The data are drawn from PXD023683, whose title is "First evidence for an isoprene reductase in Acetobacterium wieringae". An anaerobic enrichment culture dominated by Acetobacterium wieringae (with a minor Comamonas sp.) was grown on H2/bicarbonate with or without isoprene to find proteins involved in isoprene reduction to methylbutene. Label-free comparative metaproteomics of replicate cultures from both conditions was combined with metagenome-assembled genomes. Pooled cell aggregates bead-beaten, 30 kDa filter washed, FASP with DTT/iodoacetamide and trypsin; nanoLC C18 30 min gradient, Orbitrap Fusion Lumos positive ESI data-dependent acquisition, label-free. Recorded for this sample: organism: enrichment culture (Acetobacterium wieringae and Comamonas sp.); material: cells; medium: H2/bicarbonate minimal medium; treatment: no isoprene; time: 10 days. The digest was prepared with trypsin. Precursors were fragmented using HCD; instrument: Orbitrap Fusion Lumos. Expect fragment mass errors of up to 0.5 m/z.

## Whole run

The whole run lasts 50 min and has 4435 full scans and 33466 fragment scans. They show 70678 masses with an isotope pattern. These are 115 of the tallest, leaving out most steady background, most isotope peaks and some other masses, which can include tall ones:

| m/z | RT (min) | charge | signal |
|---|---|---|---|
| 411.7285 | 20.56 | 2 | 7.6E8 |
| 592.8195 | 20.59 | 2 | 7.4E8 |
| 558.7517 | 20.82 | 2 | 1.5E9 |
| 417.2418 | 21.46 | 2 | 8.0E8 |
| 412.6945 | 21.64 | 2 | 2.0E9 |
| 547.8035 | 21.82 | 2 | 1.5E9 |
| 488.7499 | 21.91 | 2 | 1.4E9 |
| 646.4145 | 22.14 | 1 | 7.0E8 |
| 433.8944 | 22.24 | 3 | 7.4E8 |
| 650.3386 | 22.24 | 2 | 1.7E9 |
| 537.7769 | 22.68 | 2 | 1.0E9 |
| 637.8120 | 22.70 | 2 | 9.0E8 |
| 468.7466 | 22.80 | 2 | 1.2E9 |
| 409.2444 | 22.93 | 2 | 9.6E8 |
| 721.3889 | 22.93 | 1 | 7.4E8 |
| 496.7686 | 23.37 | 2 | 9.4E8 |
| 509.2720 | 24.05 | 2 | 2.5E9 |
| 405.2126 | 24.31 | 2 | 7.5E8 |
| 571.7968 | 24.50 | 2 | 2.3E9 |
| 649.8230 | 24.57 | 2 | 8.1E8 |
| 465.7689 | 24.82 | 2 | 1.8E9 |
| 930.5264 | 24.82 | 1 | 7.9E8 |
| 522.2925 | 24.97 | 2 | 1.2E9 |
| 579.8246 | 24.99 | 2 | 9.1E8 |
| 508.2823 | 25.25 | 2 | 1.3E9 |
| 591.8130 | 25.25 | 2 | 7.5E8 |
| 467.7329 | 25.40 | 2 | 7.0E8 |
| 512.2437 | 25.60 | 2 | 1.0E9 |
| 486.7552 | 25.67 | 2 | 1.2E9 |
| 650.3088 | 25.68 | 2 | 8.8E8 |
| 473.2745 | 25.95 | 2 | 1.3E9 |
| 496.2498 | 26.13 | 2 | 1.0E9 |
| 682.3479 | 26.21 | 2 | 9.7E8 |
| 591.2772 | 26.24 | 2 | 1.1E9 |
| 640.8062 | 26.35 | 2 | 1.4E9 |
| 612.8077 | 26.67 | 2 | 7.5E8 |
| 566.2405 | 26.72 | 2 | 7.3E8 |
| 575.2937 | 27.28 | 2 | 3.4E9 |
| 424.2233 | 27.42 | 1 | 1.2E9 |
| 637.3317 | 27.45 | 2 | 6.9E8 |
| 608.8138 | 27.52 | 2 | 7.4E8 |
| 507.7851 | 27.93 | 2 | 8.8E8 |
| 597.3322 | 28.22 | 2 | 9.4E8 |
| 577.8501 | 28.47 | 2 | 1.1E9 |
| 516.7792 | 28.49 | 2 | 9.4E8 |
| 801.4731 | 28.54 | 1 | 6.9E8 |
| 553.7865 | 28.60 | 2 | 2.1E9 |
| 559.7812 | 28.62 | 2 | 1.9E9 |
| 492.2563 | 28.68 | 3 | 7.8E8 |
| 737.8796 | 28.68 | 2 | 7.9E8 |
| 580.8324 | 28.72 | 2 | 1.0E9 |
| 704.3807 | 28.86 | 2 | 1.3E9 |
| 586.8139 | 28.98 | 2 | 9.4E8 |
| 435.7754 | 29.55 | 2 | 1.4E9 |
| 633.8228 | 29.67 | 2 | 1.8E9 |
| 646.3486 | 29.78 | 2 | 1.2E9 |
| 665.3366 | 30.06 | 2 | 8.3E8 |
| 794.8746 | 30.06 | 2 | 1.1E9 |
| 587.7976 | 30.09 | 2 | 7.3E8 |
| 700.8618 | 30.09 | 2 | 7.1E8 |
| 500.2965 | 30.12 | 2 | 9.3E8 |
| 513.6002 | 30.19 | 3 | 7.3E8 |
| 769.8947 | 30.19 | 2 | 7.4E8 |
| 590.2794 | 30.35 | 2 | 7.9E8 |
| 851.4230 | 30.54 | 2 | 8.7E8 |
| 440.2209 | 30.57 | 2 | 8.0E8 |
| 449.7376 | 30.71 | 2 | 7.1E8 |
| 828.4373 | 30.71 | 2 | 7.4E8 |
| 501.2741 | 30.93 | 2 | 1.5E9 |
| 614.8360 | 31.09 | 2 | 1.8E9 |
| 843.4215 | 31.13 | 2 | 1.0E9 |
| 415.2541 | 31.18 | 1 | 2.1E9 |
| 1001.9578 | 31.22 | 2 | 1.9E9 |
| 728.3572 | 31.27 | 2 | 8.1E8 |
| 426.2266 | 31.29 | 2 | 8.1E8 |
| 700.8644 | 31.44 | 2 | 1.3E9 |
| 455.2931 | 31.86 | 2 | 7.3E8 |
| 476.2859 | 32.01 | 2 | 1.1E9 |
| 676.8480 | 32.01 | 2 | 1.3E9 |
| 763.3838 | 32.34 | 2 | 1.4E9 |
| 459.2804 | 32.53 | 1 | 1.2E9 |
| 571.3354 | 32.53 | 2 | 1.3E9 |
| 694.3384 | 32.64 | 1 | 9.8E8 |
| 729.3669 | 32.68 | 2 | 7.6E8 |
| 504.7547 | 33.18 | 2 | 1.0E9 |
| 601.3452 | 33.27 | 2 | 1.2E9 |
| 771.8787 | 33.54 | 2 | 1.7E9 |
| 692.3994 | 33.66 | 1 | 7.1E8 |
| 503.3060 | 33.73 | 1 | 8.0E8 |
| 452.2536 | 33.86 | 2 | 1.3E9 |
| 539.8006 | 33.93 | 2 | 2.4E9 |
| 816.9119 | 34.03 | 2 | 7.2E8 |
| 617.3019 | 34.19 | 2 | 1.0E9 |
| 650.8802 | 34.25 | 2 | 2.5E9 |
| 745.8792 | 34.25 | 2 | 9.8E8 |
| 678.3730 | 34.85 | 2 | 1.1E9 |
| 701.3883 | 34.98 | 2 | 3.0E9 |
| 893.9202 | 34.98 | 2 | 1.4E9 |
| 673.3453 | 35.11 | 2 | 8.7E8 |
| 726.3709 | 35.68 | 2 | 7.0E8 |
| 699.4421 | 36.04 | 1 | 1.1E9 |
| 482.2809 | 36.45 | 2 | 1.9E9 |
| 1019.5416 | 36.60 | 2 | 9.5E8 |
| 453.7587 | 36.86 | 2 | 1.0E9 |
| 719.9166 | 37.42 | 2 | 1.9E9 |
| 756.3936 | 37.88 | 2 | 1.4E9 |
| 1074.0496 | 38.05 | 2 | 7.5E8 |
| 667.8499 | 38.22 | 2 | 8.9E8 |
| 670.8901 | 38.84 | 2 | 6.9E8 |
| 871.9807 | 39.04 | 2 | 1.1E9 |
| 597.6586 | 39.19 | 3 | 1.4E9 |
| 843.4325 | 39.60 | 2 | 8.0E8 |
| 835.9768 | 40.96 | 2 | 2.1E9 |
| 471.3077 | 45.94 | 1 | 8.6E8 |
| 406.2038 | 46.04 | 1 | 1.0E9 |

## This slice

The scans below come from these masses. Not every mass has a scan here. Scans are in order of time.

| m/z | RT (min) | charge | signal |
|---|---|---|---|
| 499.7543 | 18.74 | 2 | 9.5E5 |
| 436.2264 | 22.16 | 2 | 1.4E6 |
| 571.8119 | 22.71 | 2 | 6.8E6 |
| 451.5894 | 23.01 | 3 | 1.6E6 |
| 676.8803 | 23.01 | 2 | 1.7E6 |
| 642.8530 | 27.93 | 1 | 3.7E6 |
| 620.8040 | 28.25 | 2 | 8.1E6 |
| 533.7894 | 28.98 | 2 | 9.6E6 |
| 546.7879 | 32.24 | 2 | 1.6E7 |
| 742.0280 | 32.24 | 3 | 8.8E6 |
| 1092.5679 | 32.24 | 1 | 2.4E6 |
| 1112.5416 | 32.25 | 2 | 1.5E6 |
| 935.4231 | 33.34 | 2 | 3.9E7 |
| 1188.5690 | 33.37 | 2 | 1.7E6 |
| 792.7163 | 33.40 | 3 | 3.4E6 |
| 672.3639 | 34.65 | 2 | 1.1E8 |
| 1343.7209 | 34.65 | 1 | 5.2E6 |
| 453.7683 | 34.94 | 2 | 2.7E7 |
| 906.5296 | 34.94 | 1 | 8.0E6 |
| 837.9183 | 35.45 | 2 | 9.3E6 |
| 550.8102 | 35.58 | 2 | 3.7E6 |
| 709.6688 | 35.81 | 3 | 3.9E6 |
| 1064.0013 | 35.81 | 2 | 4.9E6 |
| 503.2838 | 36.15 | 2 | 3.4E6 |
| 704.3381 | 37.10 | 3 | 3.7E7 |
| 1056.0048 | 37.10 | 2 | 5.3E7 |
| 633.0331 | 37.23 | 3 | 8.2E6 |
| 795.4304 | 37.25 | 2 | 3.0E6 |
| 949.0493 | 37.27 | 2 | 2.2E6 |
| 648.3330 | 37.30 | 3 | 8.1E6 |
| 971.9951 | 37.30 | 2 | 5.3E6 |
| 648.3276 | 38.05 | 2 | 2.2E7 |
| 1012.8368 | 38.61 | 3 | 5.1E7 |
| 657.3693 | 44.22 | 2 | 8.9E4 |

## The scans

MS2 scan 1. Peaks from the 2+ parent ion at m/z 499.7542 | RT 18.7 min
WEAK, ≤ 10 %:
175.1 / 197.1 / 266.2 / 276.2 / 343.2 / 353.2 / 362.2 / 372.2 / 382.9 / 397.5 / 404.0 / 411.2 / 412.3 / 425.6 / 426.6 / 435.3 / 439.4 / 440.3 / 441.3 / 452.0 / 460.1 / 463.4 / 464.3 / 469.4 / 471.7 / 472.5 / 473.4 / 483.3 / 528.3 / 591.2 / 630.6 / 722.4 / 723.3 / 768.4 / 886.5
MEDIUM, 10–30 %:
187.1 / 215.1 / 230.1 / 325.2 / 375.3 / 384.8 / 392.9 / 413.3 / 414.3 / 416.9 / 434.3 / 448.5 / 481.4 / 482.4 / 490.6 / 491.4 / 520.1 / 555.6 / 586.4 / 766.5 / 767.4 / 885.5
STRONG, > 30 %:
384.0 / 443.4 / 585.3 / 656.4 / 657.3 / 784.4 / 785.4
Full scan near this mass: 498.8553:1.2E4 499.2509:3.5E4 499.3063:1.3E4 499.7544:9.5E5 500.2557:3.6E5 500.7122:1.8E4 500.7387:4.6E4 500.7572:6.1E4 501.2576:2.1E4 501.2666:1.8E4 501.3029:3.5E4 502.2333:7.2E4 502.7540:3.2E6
Marked peaks: {"y1 +R": 175.1, "y2 +T": 276.2, "y3 +H": 413.3, "y4 +D": 528.3, "y5 +G": 585.3, "y6 +A": 656.4, "y7 +Q": 784.4, "y7²⁺": 392.9, "y8 +T": 885.5, "y8²⁺": 443.4, "b2 +LT": 215.1, "b3 +Q": 343.2, "b7": 723.3, "b7²⁺": 362.2, "y7-NH3": 767.4, "b2-H2O": 197.1, "b3-H2O": 325.2, "a2": 187.1, "prec-H2O²⁺": 490.6, "y6+i": 657.3, "y7-NH3+i": 768.4, "y7+i": 785.4, "y8+i": 886.5}
Best candidate: LTQAGDHTR (very high)

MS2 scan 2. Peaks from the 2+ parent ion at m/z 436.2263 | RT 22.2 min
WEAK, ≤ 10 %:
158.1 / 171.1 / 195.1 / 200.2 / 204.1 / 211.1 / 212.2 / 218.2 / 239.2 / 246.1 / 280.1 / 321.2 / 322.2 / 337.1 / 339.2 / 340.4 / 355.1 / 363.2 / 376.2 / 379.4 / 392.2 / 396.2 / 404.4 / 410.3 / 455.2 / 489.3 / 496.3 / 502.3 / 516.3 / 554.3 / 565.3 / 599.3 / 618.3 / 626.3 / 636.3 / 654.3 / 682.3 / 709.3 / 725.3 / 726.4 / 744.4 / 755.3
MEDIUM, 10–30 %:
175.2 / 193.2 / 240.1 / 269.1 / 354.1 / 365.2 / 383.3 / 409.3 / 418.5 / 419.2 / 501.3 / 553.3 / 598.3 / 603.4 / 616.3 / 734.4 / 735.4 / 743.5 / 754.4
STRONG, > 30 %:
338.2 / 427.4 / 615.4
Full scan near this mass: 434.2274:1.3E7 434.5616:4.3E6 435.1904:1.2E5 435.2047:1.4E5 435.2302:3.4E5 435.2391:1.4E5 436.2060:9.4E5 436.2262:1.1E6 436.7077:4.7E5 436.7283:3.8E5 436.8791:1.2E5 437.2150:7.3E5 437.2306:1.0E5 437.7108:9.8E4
Marked peaks: {"y2 +AK": 218.2, "y4 +GT": 376.2, "y5 +I": 489.3, "y6 +N": 603.4, "y7 +M": 734.4, "b2 +HM": 269.1, "b3 +N": 383.3, "b4 +I": 496.3, "b5 +G": 553.3, "b6 +T": 654.3, "b7 +A": 725.3, "y2-H2O": 200.2, "b3-H2O": 365.2, "b6-H2O": 636.3, "prec-H2O²⁺": 427.4, "y7+i": 735.4}
Best candidate: HMNIGTAK (very high)

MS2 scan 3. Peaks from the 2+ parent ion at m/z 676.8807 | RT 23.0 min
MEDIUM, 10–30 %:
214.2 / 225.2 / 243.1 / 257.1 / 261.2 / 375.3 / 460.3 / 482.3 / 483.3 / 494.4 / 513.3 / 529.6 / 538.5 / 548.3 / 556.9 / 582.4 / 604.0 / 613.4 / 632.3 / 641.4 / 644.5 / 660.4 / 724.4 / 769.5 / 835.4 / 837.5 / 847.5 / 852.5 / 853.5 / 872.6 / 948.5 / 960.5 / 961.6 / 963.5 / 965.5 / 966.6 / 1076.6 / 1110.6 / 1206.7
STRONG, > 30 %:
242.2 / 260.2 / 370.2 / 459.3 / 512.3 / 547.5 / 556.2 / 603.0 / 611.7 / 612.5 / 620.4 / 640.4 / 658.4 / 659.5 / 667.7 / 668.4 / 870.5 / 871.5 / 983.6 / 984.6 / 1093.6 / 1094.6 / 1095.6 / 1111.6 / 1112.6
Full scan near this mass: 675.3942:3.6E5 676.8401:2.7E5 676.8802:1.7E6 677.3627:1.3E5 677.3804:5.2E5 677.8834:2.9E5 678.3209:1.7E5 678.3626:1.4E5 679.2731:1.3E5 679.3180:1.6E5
Marked peaks: {"y2 +IK": 260.2, "y3 +D": 375.3, "y4 +H": 512.3, "y5 +K": 640.4, "y6 +E": 769.5, "y7 +T": 870.5, "y8 +L": 983.6, "y9 +Q": 1111.6, "y9²⁺": 556.2, "y10²⁺ +Q": 620.4, "b2 +IQ": 242.2, "b3 +Q": 370.2, "b4 +L": 483.3, "b9": 1093.6, "b10 +I": 1206.7, "y4-H2O": 494.4, "y7-H2O": 852.5, "y8-H2O": 965.5, "b2-NH3": 225.2, "b8-H2O": 960.5, "b9-NH3": 1076.6, "a2": 214.2, "b9²⁺ or y9-H2O²⁺": 547.5, "prec-H2O²⁺": 667.7, "y4+i": 513.3, "y5+i": 641.4, "y7+i": 871.5, "y8+i": 984.6, "y9+i": 1112.6}
Best candidate: IQQLTEKHDIK (very high)

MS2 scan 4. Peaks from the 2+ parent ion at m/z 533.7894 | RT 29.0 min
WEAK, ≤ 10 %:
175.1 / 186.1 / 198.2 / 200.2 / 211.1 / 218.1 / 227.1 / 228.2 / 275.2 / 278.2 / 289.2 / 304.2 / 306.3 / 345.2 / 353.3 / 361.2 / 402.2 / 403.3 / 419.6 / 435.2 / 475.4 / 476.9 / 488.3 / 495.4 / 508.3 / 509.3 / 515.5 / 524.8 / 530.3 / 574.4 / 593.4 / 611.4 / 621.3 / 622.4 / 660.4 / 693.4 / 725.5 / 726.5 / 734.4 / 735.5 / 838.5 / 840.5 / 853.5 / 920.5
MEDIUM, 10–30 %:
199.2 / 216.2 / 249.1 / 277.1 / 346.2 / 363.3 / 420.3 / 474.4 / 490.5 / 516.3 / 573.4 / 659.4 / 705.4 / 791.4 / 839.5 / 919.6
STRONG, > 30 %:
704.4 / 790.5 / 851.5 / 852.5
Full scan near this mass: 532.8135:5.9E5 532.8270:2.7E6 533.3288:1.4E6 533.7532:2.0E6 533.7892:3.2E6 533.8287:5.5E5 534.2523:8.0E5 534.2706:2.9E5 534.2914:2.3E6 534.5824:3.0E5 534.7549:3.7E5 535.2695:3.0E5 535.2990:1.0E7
Marked peaks: {"y1 +R": 175.1, "y2 +E": 304.2, "y3 +G": 361.2, "y4 +I": 474.4, "y5 +V": 573.4, "y6 +M": 704.4, "y7 +F": 851.5, "y8²⁺ +K": 490.5, "b2 +SK": 216.2, "b3 +F": 363.3, "b5 +MV": 593.4, "b2-H2O": 198.2, "b2-NH3": 199.2, "b3-H2O": 345.2, "b3-NH3": 346.2, "a7": 735.5, "prec-H2O²⁺": 524.8, "y4+i": 475.4, "y5+i": 574.4, "y6+i": 705.4, "y7+i": 852.5}
Best candidate: SKFMVIGER (very high)

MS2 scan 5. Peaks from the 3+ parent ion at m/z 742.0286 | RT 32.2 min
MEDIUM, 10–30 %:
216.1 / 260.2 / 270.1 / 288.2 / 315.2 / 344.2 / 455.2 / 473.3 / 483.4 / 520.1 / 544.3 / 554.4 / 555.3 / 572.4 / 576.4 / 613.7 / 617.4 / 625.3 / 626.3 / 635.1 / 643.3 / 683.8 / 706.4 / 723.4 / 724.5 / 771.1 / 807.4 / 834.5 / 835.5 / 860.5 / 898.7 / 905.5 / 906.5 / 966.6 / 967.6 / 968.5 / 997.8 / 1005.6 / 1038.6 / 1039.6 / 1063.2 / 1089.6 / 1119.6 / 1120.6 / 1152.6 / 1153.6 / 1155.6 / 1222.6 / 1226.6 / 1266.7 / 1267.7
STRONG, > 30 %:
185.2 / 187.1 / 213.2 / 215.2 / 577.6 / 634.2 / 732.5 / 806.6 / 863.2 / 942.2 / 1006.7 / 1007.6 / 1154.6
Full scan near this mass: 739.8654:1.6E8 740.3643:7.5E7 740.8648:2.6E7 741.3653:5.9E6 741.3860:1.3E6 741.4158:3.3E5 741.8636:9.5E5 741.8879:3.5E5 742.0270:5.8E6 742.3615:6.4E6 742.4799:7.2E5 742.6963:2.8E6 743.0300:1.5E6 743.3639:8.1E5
Marked peaks: {"y2 +LK": 260.2, "y5 +IDE": 617.4, "y6 +D": 732.5, "y8 +GA": 860.5, "y10 +ND": 1089.6, "y11 +H": 1226.6, "y14²⁺ +NAE": 771.1, "y15²⁺ +A": 806.6, "y16²⁺ +I": 863.2, "y17²⁺ +A": 898.7, "y18²⁺ +S": 942.2, "y19²⁺ +E": 1006.7, "y20²⁺ +L": 1063.2, "b2 +VL": 213.2, "b4²⁺ +ES": 215.2, "b12²⁺": 625.3, "b20²⁺": 1039.6, "a2": 185.2}
Best candidate: VLESAIANAEHNDGADIDELK (very high)

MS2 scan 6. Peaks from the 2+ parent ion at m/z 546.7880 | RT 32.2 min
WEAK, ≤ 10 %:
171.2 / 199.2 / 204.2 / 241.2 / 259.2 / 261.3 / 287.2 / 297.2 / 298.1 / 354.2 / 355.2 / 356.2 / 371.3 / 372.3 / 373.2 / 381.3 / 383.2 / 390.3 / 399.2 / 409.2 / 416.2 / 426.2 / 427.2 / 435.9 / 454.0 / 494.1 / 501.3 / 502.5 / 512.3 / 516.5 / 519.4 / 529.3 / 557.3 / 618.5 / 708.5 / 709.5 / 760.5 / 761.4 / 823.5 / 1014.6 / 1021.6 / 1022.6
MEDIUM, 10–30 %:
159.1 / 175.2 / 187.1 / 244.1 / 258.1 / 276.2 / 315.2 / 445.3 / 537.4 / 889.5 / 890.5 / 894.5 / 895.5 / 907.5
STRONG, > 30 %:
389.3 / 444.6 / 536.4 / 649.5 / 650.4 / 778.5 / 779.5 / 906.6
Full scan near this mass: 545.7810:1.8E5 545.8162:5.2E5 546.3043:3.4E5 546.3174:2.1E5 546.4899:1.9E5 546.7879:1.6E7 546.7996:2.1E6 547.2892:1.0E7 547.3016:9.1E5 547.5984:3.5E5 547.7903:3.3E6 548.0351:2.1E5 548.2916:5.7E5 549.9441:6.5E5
Marked peaks: {"y1 +R": 175.2, "y2 +T": 276.2, "y3 +L": 389.3, "y4 +F": 536.4, "y5 +L": 649.5, "y6 +E": 778.5, "y7 +Q": 906.6, "y8 +D": 1021.6, "b2 +AD": 187.1, "b3 +Q": 315.2, "b5 +EL": 557.3, "y2-H2O": 258.1, "y3-H2O": 371.3, "y4-NH3": 519.4, "y6-H2O": 760.5, "y7-NH3": 889.5, "b3-H2O": 297.2, "b3-NH3": 298.1, "b4-H2O": 426.2, "a2": 159.1, "a3": 287.2, "a4": 416.2, "a5": 529.3, "y3+i": 390.3, "y4+i": 537.4, "y5+i": 650.4, "y6+i": 779.5, "y7-NH3+i": 890.5, "y7+i": 907.5, "y8+i": 1022.6}
Best candidate: ADQELFLTR (very high)

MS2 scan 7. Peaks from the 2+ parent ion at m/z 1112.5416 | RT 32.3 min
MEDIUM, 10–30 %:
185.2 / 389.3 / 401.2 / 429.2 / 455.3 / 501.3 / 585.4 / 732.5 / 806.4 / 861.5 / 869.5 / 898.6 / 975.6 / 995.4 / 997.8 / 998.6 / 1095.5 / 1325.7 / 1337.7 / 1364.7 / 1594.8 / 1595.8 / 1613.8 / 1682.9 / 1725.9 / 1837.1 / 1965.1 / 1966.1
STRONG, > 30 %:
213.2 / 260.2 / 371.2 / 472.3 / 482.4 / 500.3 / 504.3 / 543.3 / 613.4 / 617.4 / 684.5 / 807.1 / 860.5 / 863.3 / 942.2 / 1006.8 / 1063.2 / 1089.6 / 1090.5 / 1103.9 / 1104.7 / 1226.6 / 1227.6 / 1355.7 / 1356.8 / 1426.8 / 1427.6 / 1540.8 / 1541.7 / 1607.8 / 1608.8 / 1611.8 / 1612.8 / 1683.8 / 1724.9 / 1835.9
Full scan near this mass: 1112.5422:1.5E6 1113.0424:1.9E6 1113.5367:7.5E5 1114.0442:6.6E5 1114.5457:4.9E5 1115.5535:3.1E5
Same neutral mass as scan 5, at another charge and at about the same time. Shared peaks include that scan's y10, y11, y15²⁺, y16²⁺, y17²⁺, y18²⁺, y19²⁺ and y20²⁺.
Marked peaks: {"y2 +LK": 260.2, "y3 +E": 389.3, "y4 +D": 504.3, "y5 +I": 617.4, "y6 +D": 732.5, "y8 +GA": 860.5, "y9 +D": 975.6, "y10 +N": 1089.6, "y11 +H": 1226.6, "y12 +E": 1355.7, "y13 +A": 1426.8, "y14 +N": 1540.8, "y15 +A": 1611.8, "y15²⁺": 806.4, "y16 +I": 1724.9, "y16²⁺": 863.3, "y17²⁺ +A": 898.6, "y18²⁺ +S": 942.2, "y19²⁺ +E": 1006.8, "y20²⁺ +L": 1063.2, "b2 +VL": 213.2, "b4 +ES": 429.2, "b5 +A": 500.3, "b6 +I": 613.4, "b7 +A": 684.5, "b9 +NA": 869.5, "b10 +E": 998.6, "b13 +HND": 1364.7, "b16 +GAD": 1607.8, "b18 +ID": 1835.9, "b19 +E": 1965.1, "y12-H2O": 1337.7, "y15-NH3": 1594.8, "y19-H2O²⁺": 997.8, "b5-H2O": 482.4, "a2": 185.2, "a4": 401.2, "a6": 585.4, "prec-H2O²⁺": 1103.9, "b5+i": 501.3, "y8+i": 861.5, "y10+i": 1090.5, "y11+i": 1227.6, "y12+i": 1356.8, "y13+i": 1427.6, "y14+i": 1541.7, "y15-NH3+i": 1595.8, "b16+i": 1608.8, "y15+i": 1612.8, "y16+i": 1725.9, "b18+i": 1837.1, "b19+i": 1966.1}
Best candidate: VLESAIANAEHNDGADIDELK (very high)

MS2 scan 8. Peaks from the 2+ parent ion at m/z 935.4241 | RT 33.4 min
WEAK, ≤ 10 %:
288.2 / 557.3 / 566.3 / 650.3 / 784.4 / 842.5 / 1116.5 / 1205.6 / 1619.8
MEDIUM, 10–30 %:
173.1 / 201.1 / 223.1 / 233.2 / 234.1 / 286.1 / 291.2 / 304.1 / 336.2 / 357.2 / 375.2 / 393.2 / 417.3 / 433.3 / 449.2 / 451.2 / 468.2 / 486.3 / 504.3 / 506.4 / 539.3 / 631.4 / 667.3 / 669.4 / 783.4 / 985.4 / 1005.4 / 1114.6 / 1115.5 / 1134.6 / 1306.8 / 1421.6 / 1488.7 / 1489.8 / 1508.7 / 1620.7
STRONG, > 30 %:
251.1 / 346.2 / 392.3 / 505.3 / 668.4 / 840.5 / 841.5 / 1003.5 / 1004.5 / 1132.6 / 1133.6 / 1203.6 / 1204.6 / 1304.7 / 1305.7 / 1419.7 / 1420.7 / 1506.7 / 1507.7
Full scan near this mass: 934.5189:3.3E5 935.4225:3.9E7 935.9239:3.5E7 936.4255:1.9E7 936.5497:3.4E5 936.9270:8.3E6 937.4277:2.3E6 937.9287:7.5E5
Marked peaks: {"y3 +GSK": 291.2, "y4 +T": 392.3, "y5 +I": 505.3, "y6 +Y": 668.4, "y7 +D": 783.4, "y8 +G": 840.5, "y9 +Y": 1003.5, "y10 +E": 1132.6, "y11 +A": 1203.6, "y12 +T": 1304.7, "y13 +D": 1419.7, "y14 +S": 1506.7, "y15 +I": 1619.8, "b2 +YS": 251.1, "b4 +IS": 451.2, "b5 +D": 566.3, "b6 +T": 667.3, "y4-NH3": 375.2, "y9-H2O": 985.4, "y10-H2O": 1114.6, "y14-H2O": 1488.7, "b2-H2O": 233.2, "b3-H2O": 346.2, "b4-H2O": 433.3, "a2": 223.1, "a3": 336.2, "y4+i": 393.2, "y5+i": 506.4, "y6+i": 669.4, "y7+i": 784.4, "y8+i": 841.5, "y9+i": 1004.5, "y10+i": 1133.6, "y11+i": 1204.6, "y12+i": 1305.7, "y13+i": 1420.7, "y14-H2O+i": 1489.8, "y14+i": 1507.7}
Best candidate: YSISDTAEYGDYITGSK (very high)

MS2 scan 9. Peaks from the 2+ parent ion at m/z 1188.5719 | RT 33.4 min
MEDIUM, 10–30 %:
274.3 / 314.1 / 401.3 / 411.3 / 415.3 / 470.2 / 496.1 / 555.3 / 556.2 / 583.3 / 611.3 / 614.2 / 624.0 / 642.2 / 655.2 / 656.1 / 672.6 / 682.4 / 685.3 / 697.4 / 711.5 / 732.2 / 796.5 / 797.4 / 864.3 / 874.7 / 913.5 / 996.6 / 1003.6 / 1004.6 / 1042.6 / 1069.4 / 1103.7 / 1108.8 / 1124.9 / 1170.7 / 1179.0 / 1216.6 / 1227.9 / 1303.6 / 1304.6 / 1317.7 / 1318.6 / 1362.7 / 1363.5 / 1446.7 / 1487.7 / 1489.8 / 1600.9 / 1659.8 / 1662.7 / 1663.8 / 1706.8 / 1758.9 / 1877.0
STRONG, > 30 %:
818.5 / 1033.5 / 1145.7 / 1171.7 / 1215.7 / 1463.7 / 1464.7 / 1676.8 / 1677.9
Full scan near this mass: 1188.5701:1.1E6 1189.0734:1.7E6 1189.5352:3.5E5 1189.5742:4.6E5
Marked peaks: {"y6": 711.5, "y7 +Y": 874.7, "y8 +E": 1003.6, "y10 +PD": 1215.7, "y11 +F": 1362.7, "y12 +T": 1463.7, "y14 +NV": 1676.8, "y16 +TV": 1877.0, "y19²⁺ +EEA": 1103.7, "b9": 913.5, "y5-H2O": 556.2, "y12-NH3": 1446.7, "y14-NH3": 1659.8, "y15-NH3": 1758.9, "b4-H2O": 411.3, "b6-H2O": 583.3, "b7-H2O": 682.4, "b8-H2O": 796.5, "b8-NH3": 797.4, "b10-H2O": 996.6, "a4": 401.3, "y10+i": 1216.6, "y12+i": 1464.7, "y14+i": 1677.9}
Best candidate: IGEEATVNVTFPDEYHAENLK (high)

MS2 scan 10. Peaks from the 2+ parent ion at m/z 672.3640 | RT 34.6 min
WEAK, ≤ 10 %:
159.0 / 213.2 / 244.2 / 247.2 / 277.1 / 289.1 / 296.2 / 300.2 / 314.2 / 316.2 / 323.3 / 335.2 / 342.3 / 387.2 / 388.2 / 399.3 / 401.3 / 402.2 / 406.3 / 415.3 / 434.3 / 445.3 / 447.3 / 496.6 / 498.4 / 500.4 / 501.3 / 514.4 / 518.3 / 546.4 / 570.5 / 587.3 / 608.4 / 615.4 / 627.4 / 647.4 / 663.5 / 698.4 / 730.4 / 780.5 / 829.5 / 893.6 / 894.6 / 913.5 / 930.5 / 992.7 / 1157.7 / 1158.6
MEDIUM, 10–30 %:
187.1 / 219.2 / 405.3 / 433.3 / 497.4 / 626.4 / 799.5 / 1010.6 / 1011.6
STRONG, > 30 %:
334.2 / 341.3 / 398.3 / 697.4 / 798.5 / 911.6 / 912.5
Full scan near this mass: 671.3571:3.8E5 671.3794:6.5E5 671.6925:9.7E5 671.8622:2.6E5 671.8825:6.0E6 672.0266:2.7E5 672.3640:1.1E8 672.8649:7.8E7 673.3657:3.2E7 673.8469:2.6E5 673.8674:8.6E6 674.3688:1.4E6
Marked peaks: {"y2 +PK": 244.2, "y3 +P": 341.3, "y4 +G": 398.3, "y5 +V": 497.4, "y6 +E": 626.4, "y7 +A": 697.4, "y8 +T": 798.5, "y9 +L": 911.6, "y10 +V": 1010.6, "y11 +F": 1157.7, "b2 +GE": 187.1, "b3 +F": 334.2, "b4 +V": 433.3, "b5 +L": 546.4, "b6 +T": 647.4, "y3-H2O": 323.3, "y6-H2O": 608.4, "y8-H2O": 780.5, "y9-H2O": 893.6, "y10-H2O": 992.7, "b3-H2O": 316.2, "b4-H2O": 415.3, "b8-H2O": 829.5, "a2": 159.0, "a4": 405.3, "a5": 518.3, "prec-H2O²⁺": 663.5, "y4+i": 399.3, "b4+i": 434.3, "y5+i": 498.4, "y6+i": 627.4, "y7+i": 698.4, "y8+i": 799.5, "y9+i": 912.5, "y10+i": 1011.6, "y11+i": 1158.6}
Best candidate: GEFVLTAEVGPPK (very high)

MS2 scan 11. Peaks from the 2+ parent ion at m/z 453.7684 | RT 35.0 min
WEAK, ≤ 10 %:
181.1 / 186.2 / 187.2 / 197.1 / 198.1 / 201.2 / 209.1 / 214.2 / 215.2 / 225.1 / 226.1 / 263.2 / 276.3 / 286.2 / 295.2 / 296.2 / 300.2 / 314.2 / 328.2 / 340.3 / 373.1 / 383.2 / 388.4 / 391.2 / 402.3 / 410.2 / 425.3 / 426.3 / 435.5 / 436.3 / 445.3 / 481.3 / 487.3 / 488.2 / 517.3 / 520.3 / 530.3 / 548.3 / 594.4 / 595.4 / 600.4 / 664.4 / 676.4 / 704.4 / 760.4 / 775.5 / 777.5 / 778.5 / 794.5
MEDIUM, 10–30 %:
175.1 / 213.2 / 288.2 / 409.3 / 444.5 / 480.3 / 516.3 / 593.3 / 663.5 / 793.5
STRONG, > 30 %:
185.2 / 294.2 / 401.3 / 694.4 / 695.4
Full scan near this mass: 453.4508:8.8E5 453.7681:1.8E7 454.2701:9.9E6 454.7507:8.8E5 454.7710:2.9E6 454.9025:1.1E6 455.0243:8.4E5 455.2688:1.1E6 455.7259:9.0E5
Marked peaks: {"y2 +FK": 294.2, "y3 +D": 409.3, "y4 +A": 480.3, "y5 +L": 593.3, "y6 +T": 694.4, "y7 +V": 793.5, "b2 +LV": 213.2, "b3 +T": 314.2, "b7": 760.4, "y2-H2O": 276.3, "y5-H2O²⁺": 288.2, "y6-H2O": 676.4, "y7-H2O": 775.5, "a2": 185.2, "a3": 286.2, "y3+i": 410.2, "y4+i": 481.3, "y5+i": 594.4, "y6+i": 695.4, "y7+i": 794.5}
Best candidate: LVTLADFK (very high)

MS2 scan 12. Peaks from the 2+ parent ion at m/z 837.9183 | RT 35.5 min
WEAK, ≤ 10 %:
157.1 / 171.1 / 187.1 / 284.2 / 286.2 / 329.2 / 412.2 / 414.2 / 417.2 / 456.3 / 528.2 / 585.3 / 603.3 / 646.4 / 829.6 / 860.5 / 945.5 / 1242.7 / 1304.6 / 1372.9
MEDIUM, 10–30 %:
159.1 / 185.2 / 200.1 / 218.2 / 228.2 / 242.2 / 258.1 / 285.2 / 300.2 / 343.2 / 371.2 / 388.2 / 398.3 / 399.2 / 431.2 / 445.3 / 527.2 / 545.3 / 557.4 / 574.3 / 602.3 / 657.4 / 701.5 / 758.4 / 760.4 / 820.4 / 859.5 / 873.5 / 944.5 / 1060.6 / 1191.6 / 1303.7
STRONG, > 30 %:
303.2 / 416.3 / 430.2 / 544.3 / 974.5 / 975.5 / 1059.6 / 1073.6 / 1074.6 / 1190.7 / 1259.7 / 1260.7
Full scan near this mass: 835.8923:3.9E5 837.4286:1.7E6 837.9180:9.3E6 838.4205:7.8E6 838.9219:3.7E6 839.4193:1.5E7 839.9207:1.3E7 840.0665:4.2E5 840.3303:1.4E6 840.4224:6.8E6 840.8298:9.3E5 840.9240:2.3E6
Marked peaks: {"y2 +AK": 218.2, "y4 +PD": 430.2, "y5 +N": 544.3, "y6 +L": 657.4, "y7 +T": 758.4, "y8 +T": 859.5, "y9 +D": 974.5, "y10 +V": 1073.6, "y11 +W": 1259.7, "y12 +L": 1372.9, "b3 +STN": 303.2, "b4 +L": 416.3, "b5 +W": 602.3, "b6 +V": 701.5, "y2-H2O": 200.1, "y4-H2O": 412.2, "y5-NH3": 527.2, "y11-NH3": 1242.7, "b2-H2O": 171.1, "b3-H2O": 285.2, "b4-H2O": 398.3, "b5-NH3": 585.3, "a4": 388.2, "a5": 574.3, "imm. W": 159.1, "b4+i": 417.2, "y4+i": 431.2, "y5+i": 545.3, "b5+i": 603.3, "y8+i": 860.5, "y9+i": 975.5, "y10+i": 1074.6, "y11+i": 1260.7}
Best candidate: STNLWVDTTLNPDAK (very high)

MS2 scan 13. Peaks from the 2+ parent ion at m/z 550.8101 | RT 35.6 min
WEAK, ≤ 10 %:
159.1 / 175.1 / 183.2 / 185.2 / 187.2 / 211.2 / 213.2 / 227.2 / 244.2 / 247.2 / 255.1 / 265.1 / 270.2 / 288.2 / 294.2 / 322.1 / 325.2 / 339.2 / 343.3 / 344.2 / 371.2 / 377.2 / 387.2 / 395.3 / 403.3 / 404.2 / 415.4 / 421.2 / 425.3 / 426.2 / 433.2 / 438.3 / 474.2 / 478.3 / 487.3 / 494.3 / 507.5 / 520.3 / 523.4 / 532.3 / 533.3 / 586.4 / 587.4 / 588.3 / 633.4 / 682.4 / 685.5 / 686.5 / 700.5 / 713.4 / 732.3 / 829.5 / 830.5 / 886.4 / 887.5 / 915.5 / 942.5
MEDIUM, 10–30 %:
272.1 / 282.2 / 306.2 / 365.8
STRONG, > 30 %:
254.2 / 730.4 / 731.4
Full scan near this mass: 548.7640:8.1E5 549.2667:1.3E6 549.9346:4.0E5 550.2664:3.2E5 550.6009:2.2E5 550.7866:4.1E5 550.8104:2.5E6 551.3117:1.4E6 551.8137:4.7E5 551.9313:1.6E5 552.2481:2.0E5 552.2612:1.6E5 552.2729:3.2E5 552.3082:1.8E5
Marked peaks: {"y1 +R": 175.1, "y2 +M": 306.2, "y3 +D": 421.2, "y4 +V": 520.3, "y5 +I": 633.4, "y6 +P": 730.4, "y6²⁺": 365.8, "y7 +V": 829.5, "y8 +I": 942.5, "b2 +GT": 159.1, "b3 +I": 272.1, "b4 +V": 371.2, "y2-H2O": 288.2, "y3-H2O": 403.3, "y6-NH3": 713.4, "b3-H2O": 254.2, "a3": 244.2, "a4": 343.3, "y6+i": 731.4, "y7+i": 830.5}
Best candidate: GTIVPIVDMR (very high)

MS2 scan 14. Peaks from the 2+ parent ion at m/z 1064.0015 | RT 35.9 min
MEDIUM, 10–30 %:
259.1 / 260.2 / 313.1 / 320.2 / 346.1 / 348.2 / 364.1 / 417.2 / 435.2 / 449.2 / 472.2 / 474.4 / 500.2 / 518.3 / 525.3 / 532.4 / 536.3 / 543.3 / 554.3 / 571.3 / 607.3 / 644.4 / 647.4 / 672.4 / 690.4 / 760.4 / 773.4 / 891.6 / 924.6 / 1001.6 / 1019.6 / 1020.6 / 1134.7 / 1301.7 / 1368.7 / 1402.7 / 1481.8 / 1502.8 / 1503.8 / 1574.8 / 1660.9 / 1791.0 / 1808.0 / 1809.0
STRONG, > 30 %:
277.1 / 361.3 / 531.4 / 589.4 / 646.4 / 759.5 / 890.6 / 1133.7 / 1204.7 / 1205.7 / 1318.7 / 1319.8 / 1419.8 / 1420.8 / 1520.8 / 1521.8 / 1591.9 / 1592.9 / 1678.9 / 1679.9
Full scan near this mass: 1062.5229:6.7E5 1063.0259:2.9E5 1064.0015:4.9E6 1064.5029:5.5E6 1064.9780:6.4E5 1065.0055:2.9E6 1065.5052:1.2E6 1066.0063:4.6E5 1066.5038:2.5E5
Marked peaks: {"y2 +LK": 260.2, "y3 +T": 361.3, "y4 +L": 474.4, "y5 +G": 531.4, "y6 +D": 646.4, "y7 +I": 759.5, "y8 +M": 890.6, "y9 +E": 1019.6, "y10 +N": 1133.7, "y11 +A": 1204.7, "y12 +N": 1318.7, "y13 +T": 1419.8, "y14 +T": 1520.8, "y15 +A": 1591.9, "y16 +S": 1678.9, "y17 +E": 1808.0, "b3 +TAM[+15.9949]": 320.2, "b4 +E": 449.2, "b5 +S": 536.3, "b6 +A": 607.3, "b13": 1368.7, "b14 +I": 1481.8, "y9-H2O": 1001.6, "y12-NH3": 1301.7, "y13-NH3": 1402.7, "y14-H2O": 1502.8, "y15-NH3": 1574.8, "y16-H2O": 1660.9, "y17-NH3": 1791.0, "b5-H2O": 518.3, "b6-H2O": 589.4, "b7-H2O": 690.4, "y5+i": 532.4, "y6+i": 647.4, "y7+i": 760.4, "y8+i": 891.6, "y9+i": 1020.6, "y10+i": 1134.7, "y11+i": 1205.7, "y12+i": 1319.8, "y13+i": 1420.8, "y14+i": 1521.8, "y15+i": 1592.9, "y16+i": 1679.9, "y17+i": 1809.0}
Best candidate: TAM[+15.9949]ESATTNANEMIDGLTLK (very high)

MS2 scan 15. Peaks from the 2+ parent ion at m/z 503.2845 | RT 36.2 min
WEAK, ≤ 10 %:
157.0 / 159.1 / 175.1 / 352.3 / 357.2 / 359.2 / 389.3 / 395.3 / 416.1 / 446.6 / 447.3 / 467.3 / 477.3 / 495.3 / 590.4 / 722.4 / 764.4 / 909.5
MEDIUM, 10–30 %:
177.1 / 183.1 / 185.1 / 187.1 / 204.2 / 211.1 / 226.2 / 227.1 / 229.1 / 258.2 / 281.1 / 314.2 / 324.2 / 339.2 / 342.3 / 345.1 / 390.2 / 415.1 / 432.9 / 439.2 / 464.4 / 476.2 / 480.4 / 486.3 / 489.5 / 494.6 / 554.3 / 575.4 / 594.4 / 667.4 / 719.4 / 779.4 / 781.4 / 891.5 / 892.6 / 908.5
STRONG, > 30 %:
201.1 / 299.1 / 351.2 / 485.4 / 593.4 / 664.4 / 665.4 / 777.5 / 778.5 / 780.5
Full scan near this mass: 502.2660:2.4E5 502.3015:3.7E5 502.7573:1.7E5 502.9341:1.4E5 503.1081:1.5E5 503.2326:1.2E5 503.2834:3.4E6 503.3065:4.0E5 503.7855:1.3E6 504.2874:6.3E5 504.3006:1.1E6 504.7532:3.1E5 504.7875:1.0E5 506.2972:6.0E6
Marked peaks: {"y2 +GK": 204.2, "y3 +F": 351.2, "y4 +I": 464.4, "y5 +E": 593.4, "y6 +A": 664.4, "y7 +I": 777.5, "y7²⁺": 389.3, "b2 +EV": 229.1, "b3 +I": 342.3, "y2-NH3": 187.1, "y4-NH3": 447.3, "y5-H2O": 575.4, "b2-H2O": 211.1, "b3-H2O": 324.2, "b4-H2O": 395.3, "a2": 201.1, "a3": 314.2, "prec-H2O²⁺": 494.6, "y3+i": 352.3, "y5+i": 594.4, "y6+i": 665.4, "y7+i": 778.5}
Best candidate: EVIAEIFGK (very high)

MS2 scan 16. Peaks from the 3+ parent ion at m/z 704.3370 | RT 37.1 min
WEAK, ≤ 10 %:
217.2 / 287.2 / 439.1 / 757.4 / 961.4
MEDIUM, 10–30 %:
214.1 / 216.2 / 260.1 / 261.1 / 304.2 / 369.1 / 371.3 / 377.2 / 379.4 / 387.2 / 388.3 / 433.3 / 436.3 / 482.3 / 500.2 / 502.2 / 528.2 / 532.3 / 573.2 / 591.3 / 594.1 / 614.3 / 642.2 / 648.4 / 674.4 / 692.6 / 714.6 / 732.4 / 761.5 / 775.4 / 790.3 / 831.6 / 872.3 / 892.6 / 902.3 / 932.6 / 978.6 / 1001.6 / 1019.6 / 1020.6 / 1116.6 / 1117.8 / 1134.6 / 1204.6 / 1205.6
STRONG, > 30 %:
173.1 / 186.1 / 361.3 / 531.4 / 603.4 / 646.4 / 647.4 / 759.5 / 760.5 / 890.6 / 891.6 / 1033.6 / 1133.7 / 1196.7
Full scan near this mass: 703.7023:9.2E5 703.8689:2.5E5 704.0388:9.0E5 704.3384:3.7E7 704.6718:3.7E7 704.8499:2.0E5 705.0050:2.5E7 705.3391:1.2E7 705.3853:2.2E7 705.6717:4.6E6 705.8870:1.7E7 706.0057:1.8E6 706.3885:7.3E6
Against scan 14, this peptide measures about 16.00 Da lighter. The peaks in common include scan 14's y3, y5, y6, y7, y8, y9, y10 and y11. Shifted by that mass: that scan's b3 to 304.2, b4 to 433.3, b6 to 591.3.
Marked peaks: {"y2 +LK": 260.1, "y3 +T": 361.3, "y5 +GL": 531.4, "y6 +D": 646.4, "y7 +I": 759.5, "y8 +M": 890.6, "y9 +E": 1019.6, "y10 +N": 1133.7, "y11 +A": 1204.6, "b2 +TA": 173.1, "b3 +M": 304.2, "b4 +E": 433.3, "b6 +SA": 591.3, "b10": 978.6, "y10-NH3": 1116.6, "b5-H2O": 502.2, "b6-H2O": 573.2, "b7-H2O": 674.4, "b8-H2O": 775.4, "y5+i": 532.3, "y6+i": 647.4, "y7+i": 760.5, "y8+i": 891.6, "y9+i": 1020.6, "y10+i": 1134.6, "y11+i": 1205.6}
Best candidate: TAMESATTNANEMIDGLTLK (very high)

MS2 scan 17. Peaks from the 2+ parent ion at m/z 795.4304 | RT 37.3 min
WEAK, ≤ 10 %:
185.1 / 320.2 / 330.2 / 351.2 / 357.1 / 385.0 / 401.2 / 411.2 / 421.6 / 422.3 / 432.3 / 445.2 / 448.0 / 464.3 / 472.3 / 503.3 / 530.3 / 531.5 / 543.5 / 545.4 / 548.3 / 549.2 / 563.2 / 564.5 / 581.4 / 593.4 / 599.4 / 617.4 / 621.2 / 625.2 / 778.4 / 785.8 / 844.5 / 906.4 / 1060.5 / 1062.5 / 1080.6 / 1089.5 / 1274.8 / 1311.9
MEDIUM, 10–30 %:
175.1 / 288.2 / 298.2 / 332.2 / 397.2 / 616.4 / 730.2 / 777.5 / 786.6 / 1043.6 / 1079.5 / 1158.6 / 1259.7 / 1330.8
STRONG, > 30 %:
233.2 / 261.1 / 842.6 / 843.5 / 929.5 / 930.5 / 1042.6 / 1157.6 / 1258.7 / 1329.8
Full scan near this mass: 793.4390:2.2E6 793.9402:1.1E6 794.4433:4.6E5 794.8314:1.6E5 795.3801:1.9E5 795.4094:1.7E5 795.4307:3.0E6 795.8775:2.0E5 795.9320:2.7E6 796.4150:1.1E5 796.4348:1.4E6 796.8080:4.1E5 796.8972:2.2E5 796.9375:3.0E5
Marked peaks: {"y1 +R": 175.1, "y4 +SVA": 432.3, "y5 +L": 545.4, "y6 +A": 616.4, "y8 +PE": 842.6, "y9 +S": 929.5, "y10 +L": 1042.6, "y11 +D": 1157.6, "y12 +T": 1258.7, "y13 +A": 1329.8, "b2 +IF": 261.1, "b3 +A": 332.2, "b5 +TD": 548.3, "y6-NH3": 599.4, "b5-H2O": 530.3, "a2": 233.2, "prec-H2O²⁺": 786.6, "y8+i": 843.5, "y9+i": 930.5, "y10+i": 1043.6, "y12+i": 1259.7, "y13+i": 1330.8}
Best candidate: IFATDLSPEALSVAR (very high)

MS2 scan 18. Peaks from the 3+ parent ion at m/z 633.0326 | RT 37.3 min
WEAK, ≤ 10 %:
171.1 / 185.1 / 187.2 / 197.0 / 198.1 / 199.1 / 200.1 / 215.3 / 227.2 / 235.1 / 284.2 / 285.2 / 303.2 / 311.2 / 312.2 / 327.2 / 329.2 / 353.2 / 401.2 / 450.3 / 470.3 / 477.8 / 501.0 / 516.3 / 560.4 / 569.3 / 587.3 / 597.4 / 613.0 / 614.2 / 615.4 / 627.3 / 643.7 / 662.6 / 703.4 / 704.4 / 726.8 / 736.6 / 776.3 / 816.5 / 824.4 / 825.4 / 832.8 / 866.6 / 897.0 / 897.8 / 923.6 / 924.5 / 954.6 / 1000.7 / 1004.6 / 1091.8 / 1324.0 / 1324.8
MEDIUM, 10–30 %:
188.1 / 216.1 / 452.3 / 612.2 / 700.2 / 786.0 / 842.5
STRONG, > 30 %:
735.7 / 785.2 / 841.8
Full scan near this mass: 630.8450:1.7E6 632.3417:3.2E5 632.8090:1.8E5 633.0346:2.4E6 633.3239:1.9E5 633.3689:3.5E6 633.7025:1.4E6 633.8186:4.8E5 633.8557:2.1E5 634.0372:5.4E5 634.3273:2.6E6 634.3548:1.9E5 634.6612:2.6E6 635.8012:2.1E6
Marked peaks: {"y3 +GVK": 303.2, "y4 +F": 450.3, "y7 +GPV": 703.4, "y8 +L": 816.5, "y9²⁺ +S": 452.3, "y10 +P": 1000.7, "y12²⁺ +RE": 643.7, "y13²⁺ +L": 700.2, "y14²⁺ +A": 735.7, "y15²⁺ +V": 785.2, "y16²⁺ +L": 841.8, "b2 +NT": 216.1, "b3 +L": 329.2, "b6 +VAL": 612.2, "b2-H2O": 198.1, "b3-H2O": 311.2, "a2": 188.1, "b6+i": 613.0, "y7+i": 704.4}
Best candidate: NTLVALREPSLGPVFGVK (very high)

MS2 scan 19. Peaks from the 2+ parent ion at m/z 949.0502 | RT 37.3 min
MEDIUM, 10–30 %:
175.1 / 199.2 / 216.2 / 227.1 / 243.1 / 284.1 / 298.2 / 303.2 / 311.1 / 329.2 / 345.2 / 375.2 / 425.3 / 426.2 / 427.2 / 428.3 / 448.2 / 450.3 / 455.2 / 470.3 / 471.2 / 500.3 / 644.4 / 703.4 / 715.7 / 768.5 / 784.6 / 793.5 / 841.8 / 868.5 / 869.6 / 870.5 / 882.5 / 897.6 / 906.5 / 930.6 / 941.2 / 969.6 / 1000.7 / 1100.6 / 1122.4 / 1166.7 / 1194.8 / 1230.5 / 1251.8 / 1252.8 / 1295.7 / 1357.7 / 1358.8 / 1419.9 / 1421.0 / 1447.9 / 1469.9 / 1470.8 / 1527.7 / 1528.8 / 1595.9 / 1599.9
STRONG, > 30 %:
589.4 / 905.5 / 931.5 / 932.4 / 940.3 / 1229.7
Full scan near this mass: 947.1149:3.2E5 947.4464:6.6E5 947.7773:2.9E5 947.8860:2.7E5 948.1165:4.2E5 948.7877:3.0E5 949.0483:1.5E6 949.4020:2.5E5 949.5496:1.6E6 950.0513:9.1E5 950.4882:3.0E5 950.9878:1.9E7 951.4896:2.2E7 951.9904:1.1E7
Same neutral mass as scan 18, in a different charge state and at about the same time. Shared peaks include scan 18's b2, b3, y3, y4, y7, y10 and y16²⁺.
Marked peaks: {"y3 +GVK": 303.2, "y4 +F": 450.3, "y7 +GPV": 703.4, "y10 +PSL": 1000.7, "y14": 1469.9, "y16²⁺ +LV": 841.8, "b2 +NT": 216.2, "b3 +L": 329.2, "b4 +V": 428.3, "b7 +ALR": 768.5, "b8 +E": 897.6, "b11 +PSL": 1194.8, "b12 +G": 1251.8, "b14 +PV": 1447.9, "b2-NH3": 199.2, "a14": 1419.9, "prec-H2O²⁺": 940.3, "b12+i": 1252.8, "y14+i": 1470.8}
Best candidate: NTLVALREPSLGPVFGVK (very high)

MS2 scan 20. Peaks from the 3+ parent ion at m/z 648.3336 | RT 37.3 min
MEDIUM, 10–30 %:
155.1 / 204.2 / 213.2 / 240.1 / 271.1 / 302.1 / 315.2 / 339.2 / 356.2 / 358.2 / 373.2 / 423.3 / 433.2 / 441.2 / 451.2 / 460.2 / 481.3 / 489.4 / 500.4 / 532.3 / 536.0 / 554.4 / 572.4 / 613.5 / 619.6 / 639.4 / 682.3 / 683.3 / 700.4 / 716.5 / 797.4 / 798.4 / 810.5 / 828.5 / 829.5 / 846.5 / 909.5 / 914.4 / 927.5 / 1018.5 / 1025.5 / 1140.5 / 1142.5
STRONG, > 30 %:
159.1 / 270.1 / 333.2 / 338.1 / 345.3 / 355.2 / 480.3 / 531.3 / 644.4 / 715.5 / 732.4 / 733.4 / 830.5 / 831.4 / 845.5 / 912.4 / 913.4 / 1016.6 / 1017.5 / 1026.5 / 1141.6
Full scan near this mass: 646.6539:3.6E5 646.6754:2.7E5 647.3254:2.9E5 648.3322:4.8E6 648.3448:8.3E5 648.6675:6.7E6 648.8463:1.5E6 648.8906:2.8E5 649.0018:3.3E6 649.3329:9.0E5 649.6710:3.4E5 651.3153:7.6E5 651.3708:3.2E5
Marked peaks: {"y4": 460.2, "y5 +A": 531.3, "y6 +I": 644.4, "y7 +A": 715.5, "y8 +D": 830.5, "y9 +W": 1016.6, "b5": 572.4, "b6 +Q": 700.4, "b7 +Q": 828.5, "b8 +V": 927.5, "y11-H2O²⁺": 613.5, "b2-H2O": 240.1, "b4-H2O": 441.2, "b5-H2O": 554.4, "b6-H2O": 682.3, "b7-H2O": 810.5, "b8-H2O": 909.5, "y3 or b3": 345.3, "imm. W": 159.1, "y5+i": 532.3, "y7+i": 716.5, "b7+i": 829.5, "y8+i": 831.4, "y9+i": 1017.5}
Best candidate: EKSNIQQVWDAIADPTK (very high)

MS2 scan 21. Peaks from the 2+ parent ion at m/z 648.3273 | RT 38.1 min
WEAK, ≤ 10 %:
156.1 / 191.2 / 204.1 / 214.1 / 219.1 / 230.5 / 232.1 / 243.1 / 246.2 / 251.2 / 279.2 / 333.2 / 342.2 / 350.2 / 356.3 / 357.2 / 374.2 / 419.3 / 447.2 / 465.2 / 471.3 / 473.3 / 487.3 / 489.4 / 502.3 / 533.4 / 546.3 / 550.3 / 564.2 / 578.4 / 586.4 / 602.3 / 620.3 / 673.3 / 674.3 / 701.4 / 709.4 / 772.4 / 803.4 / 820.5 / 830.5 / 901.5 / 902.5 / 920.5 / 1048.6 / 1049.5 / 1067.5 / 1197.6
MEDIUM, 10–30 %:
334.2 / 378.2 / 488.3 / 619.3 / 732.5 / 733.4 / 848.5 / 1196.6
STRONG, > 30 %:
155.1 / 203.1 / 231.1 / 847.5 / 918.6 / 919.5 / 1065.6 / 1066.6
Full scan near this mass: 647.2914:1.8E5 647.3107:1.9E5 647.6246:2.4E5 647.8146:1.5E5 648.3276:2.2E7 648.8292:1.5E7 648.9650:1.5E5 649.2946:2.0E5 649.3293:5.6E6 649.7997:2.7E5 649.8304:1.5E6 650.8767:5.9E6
Marked peaks: {"y2 +VK": 246.2, "y3 +Q": 374.2, "y4 +N": 488.3, "y5 +M": 619.3, "y6 +L": 732.5, "y7 +D": 847.5, "y8 +A": 918.6, "y9 +F": 1065.6, "y9²⁺": 533.4, "y10 +M": 1196.6, "b2 +VM": 231.1, "b3 +F": 378.2, "b5 +AD": 564.2, "y3-H2O": 356.3, "y3-NH3": 357.2, "y4-NH3": 471.3, "y5-NH3": 602.3, "y7-NH3": 830.5, "y8-NH3": 901.5, "y9-NH3": 1048.6, "b5-H2O": 546.3, "a2": 203.1, "a3": 350.2, "y4+i": 489.4, "y5+i": 620.3, "y6+i": 733.4, "y7+i": 848.5, "y8+i": 919.5, "y9-NH3+i": 1049.5, "y9+i": 1066.6, "y10+i": 1197.6}
Best candidate: VMFADLMNQVK (very high)

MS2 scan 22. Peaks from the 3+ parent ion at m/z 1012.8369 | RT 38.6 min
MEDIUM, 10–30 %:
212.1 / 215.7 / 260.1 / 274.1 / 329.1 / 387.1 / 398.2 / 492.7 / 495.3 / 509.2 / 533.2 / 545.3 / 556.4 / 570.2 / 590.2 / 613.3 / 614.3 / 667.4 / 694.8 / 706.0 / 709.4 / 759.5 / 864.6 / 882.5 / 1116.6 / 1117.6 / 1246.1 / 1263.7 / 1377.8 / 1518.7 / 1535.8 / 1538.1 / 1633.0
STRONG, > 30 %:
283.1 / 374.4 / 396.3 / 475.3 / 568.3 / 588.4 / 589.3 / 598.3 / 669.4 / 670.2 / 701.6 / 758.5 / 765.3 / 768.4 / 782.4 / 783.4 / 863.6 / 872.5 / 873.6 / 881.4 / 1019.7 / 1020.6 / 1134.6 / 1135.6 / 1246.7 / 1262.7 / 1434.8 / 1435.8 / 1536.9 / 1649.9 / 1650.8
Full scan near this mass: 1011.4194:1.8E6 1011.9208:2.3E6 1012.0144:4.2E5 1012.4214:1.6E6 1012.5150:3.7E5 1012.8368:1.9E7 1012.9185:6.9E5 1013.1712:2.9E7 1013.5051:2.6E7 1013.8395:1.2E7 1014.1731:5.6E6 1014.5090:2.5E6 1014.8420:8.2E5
Marked peaks: {"y2 +IK": 260.1, "y3 +N": 374.4, "y4 +T": 475.3, "y5 +L": 588.4, "y6 +I": 701.6, "y7 +G": 758.5, "y8 +N": 872.5, "y9 +F": 1019.7, "y10 +D": 1134.6, "y11 +Q": 1262.7, "y12 +D": 1377.8, "y13 +G": 1434.8, "y14 +T": 1535.8, "y14²⁺": 768.4, "y15 +N": 1649.9, "b4": 387.1, "b6 +PN": 598.3, "b7 +A": 669.4, "b8 +I": 782.4, "b9 +V": 881.4, "b14²⁺": 694.8, "y10-H2O": 1116.6, "y5+i": 589.3, "b7+i": 670.2, "y7+i": 759.5, "b9+i": 882.5, "y9+i": 1020.6, "y10+i": 1135.6, "y11+i": 1263.7, "y13+i": 1435.8, "y15+i": 1650.8}
Best candidate: LTGDPNAIVATGNYNTGDQDFNGILTNIK (very high)

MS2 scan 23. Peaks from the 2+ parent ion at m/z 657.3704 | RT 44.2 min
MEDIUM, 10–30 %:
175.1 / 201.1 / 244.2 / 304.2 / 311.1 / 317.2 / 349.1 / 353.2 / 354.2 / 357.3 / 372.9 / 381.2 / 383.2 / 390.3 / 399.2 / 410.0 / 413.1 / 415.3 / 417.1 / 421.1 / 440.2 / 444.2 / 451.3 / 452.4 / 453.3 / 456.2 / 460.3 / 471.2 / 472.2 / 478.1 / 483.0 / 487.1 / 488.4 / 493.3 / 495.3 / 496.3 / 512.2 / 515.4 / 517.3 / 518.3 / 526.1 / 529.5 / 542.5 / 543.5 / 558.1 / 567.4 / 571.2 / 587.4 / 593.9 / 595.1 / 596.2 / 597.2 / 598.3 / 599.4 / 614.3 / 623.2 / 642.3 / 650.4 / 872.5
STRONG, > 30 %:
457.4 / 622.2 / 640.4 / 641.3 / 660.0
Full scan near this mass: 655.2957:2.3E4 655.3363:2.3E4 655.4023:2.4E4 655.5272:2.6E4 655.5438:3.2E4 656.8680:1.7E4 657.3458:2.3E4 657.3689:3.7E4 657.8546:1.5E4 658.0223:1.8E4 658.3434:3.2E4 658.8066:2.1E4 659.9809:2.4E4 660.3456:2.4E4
Marked peaks: no ion series assigned
Best candidate: unidentified

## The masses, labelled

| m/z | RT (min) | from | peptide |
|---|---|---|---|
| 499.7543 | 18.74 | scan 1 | LTQAGDHTR |
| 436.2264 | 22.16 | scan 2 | HMNIGTAK |
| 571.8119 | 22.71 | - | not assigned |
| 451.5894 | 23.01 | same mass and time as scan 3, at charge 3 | IQQLTEKHDIK |
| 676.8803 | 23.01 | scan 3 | IQQLTEKHDIK |
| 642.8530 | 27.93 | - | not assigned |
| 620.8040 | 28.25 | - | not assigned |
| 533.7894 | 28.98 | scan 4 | SKFMVIGER |
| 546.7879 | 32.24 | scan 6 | ADQELFLTR |
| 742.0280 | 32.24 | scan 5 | VLESAIANAEHNDGADIDELK |
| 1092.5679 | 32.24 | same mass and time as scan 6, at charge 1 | ADQELFLTR |
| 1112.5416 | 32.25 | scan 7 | VLESAIANAEHNDGADIDELK |
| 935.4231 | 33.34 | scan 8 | YSISDTAEYGDYITGSK |
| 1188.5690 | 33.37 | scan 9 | IGEEATVNVTFPDEYHAENLK |
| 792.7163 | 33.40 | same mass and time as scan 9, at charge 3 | IGEEATVNVTFPDEYHAENLK |
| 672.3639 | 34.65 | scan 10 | GEFVLTAEVGPPK |
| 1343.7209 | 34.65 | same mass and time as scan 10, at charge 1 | GEFVLTAEVGPPK |
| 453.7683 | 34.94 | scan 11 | LVTLADFK |
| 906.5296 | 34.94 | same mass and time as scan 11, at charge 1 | LVTLADFK |
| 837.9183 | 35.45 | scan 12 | STNLWVDTTLNPDAK |
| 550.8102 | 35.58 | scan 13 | GTIVPIVDMR |
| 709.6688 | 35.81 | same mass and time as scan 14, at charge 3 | TAM[+15.9949]ESATTNANEMIDGLTLK |
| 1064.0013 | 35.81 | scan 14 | TAM[+15.9949]ESATTNANEMIDGLTLK |
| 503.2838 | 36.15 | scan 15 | EVIAEIFGK |
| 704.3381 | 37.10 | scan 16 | TAMESATTNANEMIDGLTLK |
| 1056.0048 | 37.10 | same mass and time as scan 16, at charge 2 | TAMESATTNANEMIDGLTLK |
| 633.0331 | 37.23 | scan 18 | NTLVALREPSLGPVFGVK |
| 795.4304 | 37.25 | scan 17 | IFATDLSPEALSVAR |
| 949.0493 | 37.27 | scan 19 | NTLVALREPSLGPVFGVK |
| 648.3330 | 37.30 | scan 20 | EKSNIQQVWDAIADPTK |
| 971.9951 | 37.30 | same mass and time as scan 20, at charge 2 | EKSNIQQVWDAIADPTK |
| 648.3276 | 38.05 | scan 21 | VMFADLMNQVK |
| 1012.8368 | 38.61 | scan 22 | LTGDPNAIVATGNYNTGDQDFNGILTNIK |
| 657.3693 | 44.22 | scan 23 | not assigned |